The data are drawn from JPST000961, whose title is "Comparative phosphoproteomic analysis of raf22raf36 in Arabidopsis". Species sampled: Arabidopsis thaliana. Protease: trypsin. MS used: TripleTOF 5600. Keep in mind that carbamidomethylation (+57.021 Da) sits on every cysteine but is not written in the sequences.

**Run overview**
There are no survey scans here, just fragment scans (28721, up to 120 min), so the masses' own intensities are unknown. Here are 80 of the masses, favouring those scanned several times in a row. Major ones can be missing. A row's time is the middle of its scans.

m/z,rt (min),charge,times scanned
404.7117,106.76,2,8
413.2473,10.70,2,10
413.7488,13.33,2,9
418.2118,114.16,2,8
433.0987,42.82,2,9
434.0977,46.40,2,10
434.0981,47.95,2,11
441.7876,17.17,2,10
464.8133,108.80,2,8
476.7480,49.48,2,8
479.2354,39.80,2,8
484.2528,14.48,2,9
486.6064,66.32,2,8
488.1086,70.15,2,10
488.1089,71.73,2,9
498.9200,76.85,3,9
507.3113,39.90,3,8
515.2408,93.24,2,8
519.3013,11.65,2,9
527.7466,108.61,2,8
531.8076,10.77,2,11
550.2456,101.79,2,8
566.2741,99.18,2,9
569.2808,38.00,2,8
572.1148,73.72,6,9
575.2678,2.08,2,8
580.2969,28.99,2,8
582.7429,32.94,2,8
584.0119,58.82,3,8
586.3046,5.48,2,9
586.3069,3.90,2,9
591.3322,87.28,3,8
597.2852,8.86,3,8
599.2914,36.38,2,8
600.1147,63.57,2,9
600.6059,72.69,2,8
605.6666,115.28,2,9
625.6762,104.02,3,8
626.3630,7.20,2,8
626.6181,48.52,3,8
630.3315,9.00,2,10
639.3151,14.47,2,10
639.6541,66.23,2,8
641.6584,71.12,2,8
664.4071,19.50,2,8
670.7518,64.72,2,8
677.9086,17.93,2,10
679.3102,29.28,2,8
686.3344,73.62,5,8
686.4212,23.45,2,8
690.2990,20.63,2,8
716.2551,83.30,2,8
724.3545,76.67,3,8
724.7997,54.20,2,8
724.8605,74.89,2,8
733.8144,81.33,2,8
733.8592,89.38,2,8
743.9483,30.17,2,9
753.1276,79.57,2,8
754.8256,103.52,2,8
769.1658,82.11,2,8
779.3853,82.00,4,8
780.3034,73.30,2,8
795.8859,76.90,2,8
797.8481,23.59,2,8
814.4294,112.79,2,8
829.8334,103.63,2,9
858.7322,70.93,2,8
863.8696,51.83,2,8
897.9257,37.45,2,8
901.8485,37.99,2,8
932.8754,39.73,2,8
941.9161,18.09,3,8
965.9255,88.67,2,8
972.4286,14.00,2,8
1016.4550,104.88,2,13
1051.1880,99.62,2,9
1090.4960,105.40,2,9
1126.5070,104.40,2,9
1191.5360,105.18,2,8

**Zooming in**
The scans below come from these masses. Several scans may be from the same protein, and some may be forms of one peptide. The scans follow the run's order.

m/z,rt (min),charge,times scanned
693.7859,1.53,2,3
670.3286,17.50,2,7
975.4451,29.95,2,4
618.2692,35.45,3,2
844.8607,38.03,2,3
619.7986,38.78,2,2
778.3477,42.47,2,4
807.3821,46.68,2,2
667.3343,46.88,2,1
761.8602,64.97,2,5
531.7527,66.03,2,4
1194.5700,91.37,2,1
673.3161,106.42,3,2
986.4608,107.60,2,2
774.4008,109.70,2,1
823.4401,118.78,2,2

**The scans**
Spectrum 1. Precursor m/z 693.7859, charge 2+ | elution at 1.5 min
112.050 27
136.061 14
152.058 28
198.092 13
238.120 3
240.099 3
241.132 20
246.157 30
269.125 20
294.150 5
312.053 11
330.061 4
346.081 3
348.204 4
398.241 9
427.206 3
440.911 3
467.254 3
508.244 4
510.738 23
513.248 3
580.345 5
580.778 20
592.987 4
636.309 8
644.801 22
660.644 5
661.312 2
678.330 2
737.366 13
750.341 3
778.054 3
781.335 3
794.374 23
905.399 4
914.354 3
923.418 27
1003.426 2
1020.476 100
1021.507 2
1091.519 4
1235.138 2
Possible peptides:
  AGS[+79.9663]APEGTQFDAR (99%)
Peak assignments: 246.16 -> y2; 269.13 -> b4-H3PO4; 508.24 -> y4; 510.74 -> y9²⁺; 580.78 -> y11-H3PO4²⁺; 636.31 -> y5; 644.80 -> parent-H3PO4²⁺; 737.37 -> y6; 781.34 -> b9-H3PO4; 794.37 -> y7; 905.40 -> y8-H2O; 923.42 -> y8; 1020.48 -> y9; 1091.52 -> y10

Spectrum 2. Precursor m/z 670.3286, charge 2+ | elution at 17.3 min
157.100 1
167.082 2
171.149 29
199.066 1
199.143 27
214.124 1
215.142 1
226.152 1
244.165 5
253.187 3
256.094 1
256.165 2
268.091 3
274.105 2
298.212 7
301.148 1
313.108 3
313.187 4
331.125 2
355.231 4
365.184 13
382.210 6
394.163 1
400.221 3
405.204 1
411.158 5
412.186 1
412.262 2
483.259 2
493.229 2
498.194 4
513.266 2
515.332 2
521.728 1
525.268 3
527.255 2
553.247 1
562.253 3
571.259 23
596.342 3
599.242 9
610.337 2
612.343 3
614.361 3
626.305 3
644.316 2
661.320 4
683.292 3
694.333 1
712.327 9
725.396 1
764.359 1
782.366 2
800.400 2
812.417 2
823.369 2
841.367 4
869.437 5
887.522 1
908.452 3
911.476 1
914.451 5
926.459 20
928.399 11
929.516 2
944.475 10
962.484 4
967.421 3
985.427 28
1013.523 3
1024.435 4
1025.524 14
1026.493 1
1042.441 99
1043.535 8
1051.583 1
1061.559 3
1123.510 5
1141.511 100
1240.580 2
Possible peptides:
  VVVGGSELTSS[+79.9663]PK (98%)
Peak assignments: 171.15 -> a2; 199.14 -> b2; 226.15 -> y2-H2O; 244.17 -> y2; 256.17 -> int. VVG; 298.21 -> b3; 301.15 -> int. VGGS; 313.19 -> y3-H3PO4; 331.13 -> int. GGSE; 355.23 -> b4; 400.22 -> y4-H3PO4; 411.16 -> y3; 412.19 -> y7-H2O²⁺; 498.19 -> y4; 521.73 -> y10²⁺; 562.25 -> y11-H2O²⁺; 571.26 -> y11²⁺; 599.24 -> y5; 661.32 -> parent-H2O²⁺; 712.33 -> y6; 841.37 -> y7; 911.48 -> b10-H2O; 928.40 -> y8; 944.48 -> y10-H3PO4; 985.43 -> y9; 1024.44 -> y10-H2O; 1042.44 -> y10; 1043.54 -> y11-H3PO4; 1123.51 -> y11-H2O; 1141.51 -> y11; 1240.58 -> y12

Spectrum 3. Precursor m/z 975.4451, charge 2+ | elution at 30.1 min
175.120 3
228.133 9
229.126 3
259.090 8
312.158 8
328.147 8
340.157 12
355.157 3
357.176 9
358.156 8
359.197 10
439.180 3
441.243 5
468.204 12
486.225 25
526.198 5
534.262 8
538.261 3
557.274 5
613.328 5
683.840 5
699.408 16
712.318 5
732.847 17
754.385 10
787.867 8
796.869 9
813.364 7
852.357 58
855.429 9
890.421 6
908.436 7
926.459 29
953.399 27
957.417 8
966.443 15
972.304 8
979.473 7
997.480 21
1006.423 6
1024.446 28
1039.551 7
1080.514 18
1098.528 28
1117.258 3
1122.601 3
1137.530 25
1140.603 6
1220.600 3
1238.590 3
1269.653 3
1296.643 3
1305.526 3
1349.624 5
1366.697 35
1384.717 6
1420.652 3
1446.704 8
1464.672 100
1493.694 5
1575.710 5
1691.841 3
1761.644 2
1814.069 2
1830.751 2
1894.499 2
Possible peptides:
  EEVQPETLATPTQS[+79.9663]PSR (90%)
Peak assignments: 175.12 -> y1; 228.13 -> int. VQ; 259.09 -> b2; 357.18 -> int. EVQ; 358.16 -> b3; 468.20 -> b4-H2O; 486.23 -> b4; 526.20 -> y4; 683.84 -> y13-H3PO4²⁺; 712.32 -> b6; 732.85 -> y13²⁺; 754.39 -> y7-H3PO4; 787.87 -> y14-H2O²⁺; 796.87 -> y14²⁺; 813.36 -> b7; 852.36 -> y7; 855.43 -> y8-H3PO4; 908.44 -> b8-H2O; 926.46 -> b8; 953.40 -> y8; 966.44 -> parent-H2O²⁺; 979.47 -> b9-H2O; 997.48 -> b9; 1006.42 -> y9-H2O; 1024.45 -> y9; 1039.55 -> y10-H3PO4; 1080.51 -> b10-H2O; 1098.53 -> b10; 1137.53 -> y10; 1140.60 -> y11-H3PO4; 1238.59 -> y11; 1269.65 -> y12-H3PO4; 1296.64 -> b12; 1349.62 -> y12-H2O; 1366.70 -> y13-H3PO4; 1464.67 -> y13; 1493.69 -> b14-H3PO4; 1575.71 -> y14-NH3

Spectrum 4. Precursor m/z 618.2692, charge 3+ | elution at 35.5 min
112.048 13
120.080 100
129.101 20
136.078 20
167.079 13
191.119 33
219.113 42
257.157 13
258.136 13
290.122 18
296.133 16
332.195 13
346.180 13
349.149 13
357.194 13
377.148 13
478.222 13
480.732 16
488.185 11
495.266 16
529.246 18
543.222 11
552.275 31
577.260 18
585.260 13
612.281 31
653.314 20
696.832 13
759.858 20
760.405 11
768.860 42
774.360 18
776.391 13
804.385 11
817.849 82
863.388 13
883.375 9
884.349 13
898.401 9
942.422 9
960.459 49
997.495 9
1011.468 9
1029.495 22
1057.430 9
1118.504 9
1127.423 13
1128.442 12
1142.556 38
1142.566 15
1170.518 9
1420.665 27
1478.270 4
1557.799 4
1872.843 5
Possible peptides:
  FASGSYLS[+79.9663]PSSHGYGQK (99%)
Peak assignments: 120.08 -> Imm-F; 136.08 -> Imm-Y; 191.12 -> a2; 219.11 -> b2; 332.20 -> y3; 349.15 -> int. YGQ; 478.22 -> y4-NH3; 480.73 -> y9²⁺; 495.27 -> y4; 552.28 -> y5; 653.31 -> y12-H3PO4²⁺; 696.83 -> y13-H3PO4²⁺; 768.86 -> y15-H3PO4²⁺; 804.39 -> y16-H3PO4²⁺; 817.85 -> y15²⁺; 863.39 -> y8; 960.46 -> y9; 1029.50 -> y10-H3PO4; 1142.56 -> y11-H3PO4

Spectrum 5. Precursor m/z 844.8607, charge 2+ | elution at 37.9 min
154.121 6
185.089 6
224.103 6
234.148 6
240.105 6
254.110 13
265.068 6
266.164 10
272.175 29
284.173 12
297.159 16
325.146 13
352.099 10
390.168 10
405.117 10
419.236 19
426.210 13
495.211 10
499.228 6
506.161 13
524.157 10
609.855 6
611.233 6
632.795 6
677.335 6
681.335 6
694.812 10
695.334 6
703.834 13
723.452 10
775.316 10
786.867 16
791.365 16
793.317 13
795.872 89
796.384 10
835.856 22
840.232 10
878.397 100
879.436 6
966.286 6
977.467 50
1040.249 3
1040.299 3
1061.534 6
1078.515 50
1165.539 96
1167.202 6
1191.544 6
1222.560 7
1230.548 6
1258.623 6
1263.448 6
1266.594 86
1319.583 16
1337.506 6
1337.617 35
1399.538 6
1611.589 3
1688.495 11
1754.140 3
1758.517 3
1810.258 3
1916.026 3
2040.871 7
Possible peptides:
  SPS[+79.9663]ATSTVSNEEFPR (65%)
  S[+79.9663]PSATSTVSNEEFPR (30%)
These differ only in where the modification sits.
Peak assignments (best match): 185.09 -> b2; 254.11 -> b3-H3PO4; 272.18 -> y2; 325.15 -> b4-H3PO4; 405.12 -> b4-H2O; 419.24 -> y3; 506.16 -> b5-H2O; 677.34 -> y5; 703.83 -> y13-H3PO4²⁺; 791.37 -> y6; 793.32 -> b8-H2O; 795.87 -> parent-H3PO4²⁺; 835.86 -> parent-H2O²⁺; 878.40 -> y7; 977.47 -> y8; 1078.52 -> y9; 1165.54 -> y10; 1266.59 -> y11; 1319.58 -> b13-H3PO4; 1337.62 -> y12; 1399.54 -> b13-H2O

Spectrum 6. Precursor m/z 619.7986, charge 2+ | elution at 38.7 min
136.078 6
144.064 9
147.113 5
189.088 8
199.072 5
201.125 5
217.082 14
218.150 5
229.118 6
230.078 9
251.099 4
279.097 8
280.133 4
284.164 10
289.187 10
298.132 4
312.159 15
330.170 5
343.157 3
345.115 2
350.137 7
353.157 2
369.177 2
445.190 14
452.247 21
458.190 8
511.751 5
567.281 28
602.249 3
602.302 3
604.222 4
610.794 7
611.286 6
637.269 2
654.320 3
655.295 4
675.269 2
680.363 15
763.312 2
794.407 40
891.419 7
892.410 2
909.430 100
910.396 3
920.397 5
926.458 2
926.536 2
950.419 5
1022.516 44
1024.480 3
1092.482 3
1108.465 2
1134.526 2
Possible peptides:
  DTIDNLDYAAK (99%)
Peak assignments: 136.08 -> Imm-Y; 147.11 -> y1; 189.09 -> a2; 199.07 -> b2-H2O; 201.13 -> y2-NH3; 217.08 -> b2; 218.15 -> y2; 229.12 -> int. ID; 230.08 -> int. DN; 279.10 -> int. DY; 289.19 -> y3; 312.16 -> b3-H2O; 330.17 -> b3; 350.14 -> int. DYA; 445.19 -> b4; 452.25 -> y4; 458.19 -> int. DNLD; 567.28 -> y5; 610.79 -> parent-H2O²⁺; 611.29 -> parent-NH3²⁺; 654.32 -> b6-H2O; 655.30 -> b6-NH3; 680.36 -> y6; 794.41 -> y7; 891.42 -> y8-H2O; 892.41 -> y8-NH3; 909.43 -> y8; 950.42 -> b8; 1022.52 -> y9; 1092.48 -> b10

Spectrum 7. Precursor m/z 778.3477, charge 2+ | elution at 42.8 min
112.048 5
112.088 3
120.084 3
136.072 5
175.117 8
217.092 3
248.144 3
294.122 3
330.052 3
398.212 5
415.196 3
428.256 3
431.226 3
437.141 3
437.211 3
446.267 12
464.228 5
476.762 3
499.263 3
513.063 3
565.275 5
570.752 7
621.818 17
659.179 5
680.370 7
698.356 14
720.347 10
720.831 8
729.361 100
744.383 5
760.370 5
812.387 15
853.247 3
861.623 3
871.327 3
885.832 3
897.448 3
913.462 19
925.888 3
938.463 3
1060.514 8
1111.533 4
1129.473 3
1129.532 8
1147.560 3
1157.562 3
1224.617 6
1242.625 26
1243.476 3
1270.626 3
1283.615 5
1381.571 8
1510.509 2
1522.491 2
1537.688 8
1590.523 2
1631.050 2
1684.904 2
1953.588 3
Possible peptides:
  SQLS[+79.9663]FTNHDSLAR (98%)
Peak assignments: 112.09 -> Imm-R-NH3; 175.12 -> y1; 428.26 -> y4-H2O; 446.27 -> y4; 565.28 -> y10-H3PO4²⁺; 621.82 -> y11-H3PO4²⁺; 698.36 -> y6; 729.36 -> parent-H3PO4²⁺; 760.37 -> b7-H3PO4; 812.39 -> y7; 913.46 -> y8; 1060.51 -> y9; 1129.53 -> y10-H3PO4; 1242.63 -> y11-H3PO4; 1283.62 -> b12-H3PO4; 1381.57 -> b12

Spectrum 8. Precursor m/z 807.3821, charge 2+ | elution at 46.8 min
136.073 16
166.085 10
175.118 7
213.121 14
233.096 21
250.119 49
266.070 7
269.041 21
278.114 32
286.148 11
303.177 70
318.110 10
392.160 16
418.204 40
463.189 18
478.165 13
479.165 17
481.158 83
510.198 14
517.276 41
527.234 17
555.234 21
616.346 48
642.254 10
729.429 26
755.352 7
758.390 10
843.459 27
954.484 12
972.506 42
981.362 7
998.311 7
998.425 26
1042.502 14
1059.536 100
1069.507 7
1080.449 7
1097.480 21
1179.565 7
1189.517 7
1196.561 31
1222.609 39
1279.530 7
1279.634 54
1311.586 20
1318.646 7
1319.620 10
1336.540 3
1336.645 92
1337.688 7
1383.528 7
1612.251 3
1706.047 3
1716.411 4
Possible peptides:
  NYGGYSENIVVDQR (99%)
Peak assignments: 136.07 -> Imm-Y; 175.12 -> y1; 250.12 -> a2; 278.11 -> b2; 286.15 -> y2-NH3; 303.18 -> y2; 318.11 -> b3-NH3; 392.16 -> b4; 418.20 -> y3; 517.28 -> y4; 616.35 -> y5; 642.25 -> b6; 729.43 -> y6; 843.46 -> y7; 954.48 -> y8-H2O; 972.51 -> y8; 998.43 -> b9; 1042.50 -> y9-NH3; 1059.54 -> y9; 1080.45 -> b10-NH3; 1097.48 -> b10; 1196.56 -> b11; 1222.61 -> y10; 1279.63 -> y11; 1311.59 -> b12; 1318.65 -> y12-H2O; 1319.62 -> y12-NH3; 1336.65 -> y12

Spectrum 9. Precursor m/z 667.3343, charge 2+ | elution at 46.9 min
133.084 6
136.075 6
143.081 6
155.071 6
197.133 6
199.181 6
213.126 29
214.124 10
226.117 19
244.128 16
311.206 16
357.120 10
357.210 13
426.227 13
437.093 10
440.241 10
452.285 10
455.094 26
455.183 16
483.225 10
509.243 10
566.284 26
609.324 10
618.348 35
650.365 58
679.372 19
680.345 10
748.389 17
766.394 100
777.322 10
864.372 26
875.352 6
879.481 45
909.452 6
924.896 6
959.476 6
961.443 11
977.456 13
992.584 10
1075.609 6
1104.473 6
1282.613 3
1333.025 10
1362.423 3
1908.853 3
Possible peptides:
  AATLLSLGS[+79.9663]HQR (98%)
Peak assignments: 143.08 -> b2; 226.12 -> b3-H2O; 244.13 -> b3; 357.21 -> b4; 440.24 -> y3; 452.29 -> b5-H2O; 566.28 -> y5-H3PO4; 618.35 -> parent-H3PO4²⁺; 679.37 -> y6-H3PO4; 766.39 -> y7-H3PO4; 864.37 -> y7; 879.48 -> y8-H3PO4; 977.46 -> y8

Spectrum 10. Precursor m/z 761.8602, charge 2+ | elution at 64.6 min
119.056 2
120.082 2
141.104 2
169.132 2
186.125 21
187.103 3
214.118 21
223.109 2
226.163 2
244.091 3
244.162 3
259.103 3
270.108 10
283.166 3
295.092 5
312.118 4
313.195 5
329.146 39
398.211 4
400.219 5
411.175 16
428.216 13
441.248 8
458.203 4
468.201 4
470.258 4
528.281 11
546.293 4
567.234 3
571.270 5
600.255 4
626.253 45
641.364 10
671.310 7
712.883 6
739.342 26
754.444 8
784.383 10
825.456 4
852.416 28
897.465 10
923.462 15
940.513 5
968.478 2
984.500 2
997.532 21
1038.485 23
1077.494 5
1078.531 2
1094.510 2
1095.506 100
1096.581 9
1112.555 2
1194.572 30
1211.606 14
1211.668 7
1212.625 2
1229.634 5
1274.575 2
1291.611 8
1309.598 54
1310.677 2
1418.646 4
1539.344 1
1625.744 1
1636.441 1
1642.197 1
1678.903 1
Possible peptides:
  NVDVGDALISQS[+79.9663]PK (99%)
Peak assignments: 186.13 -> a2; 214.12 -> b2; 244.09 -> int. GDA; 244.16 -> y2; 312.12 -> b3-NH3; 329.15 -> b3; 400.22 -> a4; 428.22 -> b4; 441.25 -> y4-H3PO4; 468.20 -> b5-NH3; 528.28 -> y5-H3PO4; 600.26 -> b6; 626.25 -> y5; 641.36 -> y6-H3PO4; 739.34 -> y6; 754.44 -> y7-H3PO4; 784.38 -> b8; 852.42 -> y7; 897.47 -> b9; 923.46 -> y8; 940.51 -> y9-H3PO4; 984.50 -> b10; 997.53 -> y10-H3PO4; 1038.49 -> y9; 1077.49 -> y10-H2O; 1095.51 -> y10; 1096.58 -> y11-H3PO4; 1112.56 -> b11; 1194.57 -> y11; 1309.60 -> y12; 1310.68 -> y13-H3PO4

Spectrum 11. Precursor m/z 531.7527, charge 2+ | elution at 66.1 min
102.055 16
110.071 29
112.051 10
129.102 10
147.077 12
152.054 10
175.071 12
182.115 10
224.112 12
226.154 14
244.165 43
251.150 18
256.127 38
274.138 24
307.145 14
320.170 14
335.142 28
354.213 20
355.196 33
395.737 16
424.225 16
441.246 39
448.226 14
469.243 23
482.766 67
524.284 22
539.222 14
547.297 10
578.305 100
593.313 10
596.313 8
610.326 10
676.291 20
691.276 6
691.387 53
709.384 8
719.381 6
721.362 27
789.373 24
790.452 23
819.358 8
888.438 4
Possible peptides:
  SSVLHS[+79.9663]QPK (99%)
Peak assignments: 110.07 -> Imm-H; 129.10 -> y1-H2O; 147.08 -> a2; 175.07 -> b2; 226.15 -> y2-H2O; 244.17 -> y2; 251.15 -> int. LH; 256.13 -> b3-H2O; 274.14 -> b3; 354.21 -> y3-H2O; 355.20 -> y3-NH3; 395.74 -> y7-H3PO4²⁺; 441.25 -> y4-H3PO4; 482.77 -> parent-H3PO4²⁺; 524.28 -> b5; 539.22 -> y4; 578.31 -> y5-H3PO4; 593.31 -> b6-H3PO4; 676.29 -> y5; 691.28 -> b6; 691.39 -> y6-H3PO4; 721.36 -> b7-H3PO4; 789.37 -> y6; 790.45 -> y7-H3PO4; 888.44 -> y7

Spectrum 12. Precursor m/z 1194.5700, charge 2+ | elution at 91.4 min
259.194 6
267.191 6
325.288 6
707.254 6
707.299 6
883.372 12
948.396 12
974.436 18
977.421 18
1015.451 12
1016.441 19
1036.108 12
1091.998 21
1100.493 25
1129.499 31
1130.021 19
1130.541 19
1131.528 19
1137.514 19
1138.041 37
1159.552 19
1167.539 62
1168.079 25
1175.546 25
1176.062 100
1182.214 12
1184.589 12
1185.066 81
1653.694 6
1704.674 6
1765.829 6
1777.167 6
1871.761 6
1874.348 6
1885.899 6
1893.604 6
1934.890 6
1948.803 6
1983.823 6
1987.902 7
Possible peptides: unknown

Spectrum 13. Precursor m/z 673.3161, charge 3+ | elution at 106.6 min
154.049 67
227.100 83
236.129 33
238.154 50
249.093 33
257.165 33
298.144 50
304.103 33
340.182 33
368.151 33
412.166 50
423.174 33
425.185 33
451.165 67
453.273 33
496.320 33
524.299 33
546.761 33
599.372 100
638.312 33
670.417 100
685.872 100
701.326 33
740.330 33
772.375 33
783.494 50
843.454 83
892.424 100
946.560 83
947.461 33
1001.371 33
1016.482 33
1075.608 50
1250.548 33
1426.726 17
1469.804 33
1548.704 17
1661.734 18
Possible peptides:
  SM[+15.9949]S[+79.9663]FVGTHEYLAPEIIK (85%)
  S[+79.9663]M[+15.9949]SFVGTHEYLAPEIIK (15%)
These differ only in where the modification sits.
Peak assignments (best match): 451.17 -> b4-H3PO4; 453.27 -> int. PEII; 599.37 -> y5; 670.42 -> y6; 685.87 -> y12²⁺; 783.49 -> y7; 843.45 -> y15-H3PO4²⁺; 892.42 -> y15²⁺; 946.56 -> y8; 1075.61 -> y9; 1250.55 -> b11-H3PO4; 1469.80 -> y13

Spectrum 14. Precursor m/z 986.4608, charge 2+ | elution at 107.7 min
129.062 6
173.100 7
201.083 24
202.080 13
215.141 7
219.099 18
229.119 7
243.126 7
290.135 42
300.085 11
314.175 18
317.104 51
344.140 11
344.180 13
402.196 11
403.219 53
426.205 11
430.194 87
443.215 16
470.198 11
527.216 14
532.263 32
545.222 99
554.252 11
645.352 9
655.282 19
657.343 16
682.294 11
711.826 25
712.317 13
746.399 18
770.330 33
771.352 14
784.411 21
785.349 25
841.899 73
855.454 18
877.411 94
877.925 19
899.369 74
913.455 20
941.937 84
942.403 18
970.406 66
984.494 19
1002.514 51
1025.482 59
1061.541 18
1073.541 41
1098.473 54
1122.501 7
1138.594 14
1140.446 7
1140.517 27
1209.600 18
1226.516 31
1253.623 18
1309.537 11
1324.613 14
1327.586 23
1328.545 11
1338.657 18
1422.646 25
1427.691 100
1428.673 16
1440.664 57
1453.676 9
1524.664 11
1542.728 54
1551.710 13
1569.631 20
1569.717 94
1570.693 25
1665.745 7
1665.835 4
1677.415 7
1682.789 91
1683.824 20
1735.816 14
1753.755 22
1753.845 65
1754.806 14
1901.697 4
Possible peptides:
  NSDIDPQEAQQTLEIAEA (99%)
Peak assignments: 201.08 -> y2-H2O; 202.08 -> b2; 215.14 -> int. TL; 219.10 -> y2; 229.12 -> int. DI; 290.14 -> y3; 300.09 -> b3-NH3; 317.10 -> b3; 344.18 -> int. TLE; 402.20 -> a4; 403.22 -> y4; 430.19 -> b4; 443.22 -> int. EIAE; 527.22 -> b5-H2O; 532.26 -> y5; 545.22 -> b5; 645.35 -> y6; 746.40 -> y7; 770.33 -> b7; 899.37 -> b8; 970.41 -> b9; 984.49 -> y9-H2O; 1002.51 -> y9; 1073.54 -> y10; 1098.47 -> b10; 1226.52 -> b11; 1327.59 -> b12; 1422.65 -> b13-H2O; 1427.69 -> y13; 1440.66 -> b13; 1542.73 -> y14; 1551.71 -> b14-H2O; 1569.72 -> b14; 1665.75 -> b15-NH3; 1682.79 -> b15; 1735.82 -> b16-H2O; 1753.85 -> b16

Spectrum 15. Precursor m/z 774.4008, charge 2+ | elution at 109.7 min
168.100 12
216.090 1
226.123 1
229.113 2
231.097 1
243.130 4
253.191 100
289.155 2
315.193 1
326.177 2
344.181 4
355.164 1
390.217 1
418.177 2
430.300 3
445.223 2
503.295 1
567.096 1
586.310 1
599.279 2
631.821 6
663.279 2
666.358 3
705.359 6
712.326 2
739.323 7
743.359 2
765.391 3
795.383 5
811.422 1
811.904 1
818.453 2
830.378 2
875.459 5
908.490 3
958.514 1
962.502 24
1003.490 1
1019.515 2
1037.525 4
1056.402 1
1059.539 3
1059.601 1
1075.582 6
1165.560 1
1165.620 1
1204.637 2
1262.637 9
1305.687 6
Possible peptides:
  IETELSGICDGILK (99%)
Peak assignments: 243.13 -> b2; 326.18 -> b3-H2O; 344.18 -> b3; 418.18 -> int. SGIC; 430.30 -> y4; 586.31 -> b5; 705.36 -> y6; 765.39 -> parent-H2O²⁺; 818.45 -> y7; 875.46 -> y8; 962.50 -> y9; 1003.49 -> b9; 1075.58 -> y10; 1204.64 -> y11; 1305.69 -> y12

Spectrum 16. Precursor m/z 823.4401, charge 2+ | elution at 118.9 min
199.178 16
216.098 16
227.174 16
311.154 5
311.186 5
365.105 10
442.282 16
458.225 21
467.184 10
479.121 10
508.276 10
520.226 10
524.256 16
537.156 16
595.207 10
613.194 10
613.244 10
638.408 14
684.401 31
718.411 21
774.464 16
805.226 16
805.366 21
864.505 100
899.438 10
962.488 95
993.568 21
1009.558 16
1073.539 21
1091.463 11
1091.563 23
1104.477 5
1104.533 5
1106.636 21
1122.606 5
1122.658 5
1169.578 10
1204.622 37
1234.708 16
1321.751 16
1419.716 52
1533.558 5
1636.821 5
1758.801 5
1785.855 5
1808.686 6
Possible peptides:
  IISQLEPEVLS[+79.9663]PIK (99%)
Peak assignments: 199.18 -> a2; 216.10 -> int. SQ; 227.17 -> b2; 458.23 -> int. SQLE; 524.26 -> y4; 684.40 -> b6; 774.46 -> parent-H3PO4²⁺; 864.51 -> y8-H3PO4; 962.49 -> y8; 993.57 -> y9-H3PO4; 1009.56 -> b9; 1073.54 -> y9-H2O; 1106.64 -> y10-H3PO4; 1122.66 -> b10; 1204.62 -> y10; 1234.71 -> y11-H3PO4; 1321.75 -> y12-H3PO4; 1419.72 -> y12

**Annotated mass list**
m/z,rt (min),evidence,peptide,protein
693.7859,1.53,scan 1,AGS[+79.9663]APEGTQFDAR,EIF4A1
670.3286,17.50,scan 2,VVVGGSELTSS[+79.9663]PK,REC2
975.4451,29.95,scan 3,EEVQPETLATPTQS[+79.9663]PSR,NUA
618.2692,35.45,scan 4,FASGSYLS[+79.9663]PSSHGYGQK,RSA1
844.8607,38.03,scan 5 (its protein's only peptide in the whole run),SPS[+79.9663]ATSTVSNEEFPR (site uncertain),PUB4 (rests on one peptide)
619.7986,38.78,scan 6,DTIDNLDYAAK,PSBQ1
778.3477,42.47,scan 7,SQLS[+79.9663]FTNHDSLAR,BHLH128
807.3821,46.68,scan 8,NYGGYSENIVVDQR,CAD9
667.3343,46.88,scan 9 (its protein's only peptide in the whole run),AATLLSLGS[+79.9663]HQR,EDR1 (rests on one peptide)
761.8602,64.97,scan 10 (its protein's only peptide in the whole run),NVDVGDALISQS[+79.9663]PK,CYCT1-5 (rests on one peptide)
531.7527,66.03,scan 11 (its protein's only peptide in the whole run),SSVLHS[+79.9663]QPK,SRK2E (or a close relative) (rests on one peptide)
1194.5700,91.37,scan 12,unknown,-
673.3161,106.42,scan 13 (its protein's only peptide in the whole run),SM[+15.9949]S[+79.9663]FVGTHEYLAPEIIK (site uncertain),RHS3 (or a close relative) (rests on one peptide)
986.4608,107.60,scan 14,NSDIDPQEAQQTLEIAEA,atpE
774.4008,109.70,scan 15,IETELSGICDGILK,GRF2
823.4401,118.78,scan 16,IISQLEPEVLS[+79.9663]PIK,MKK2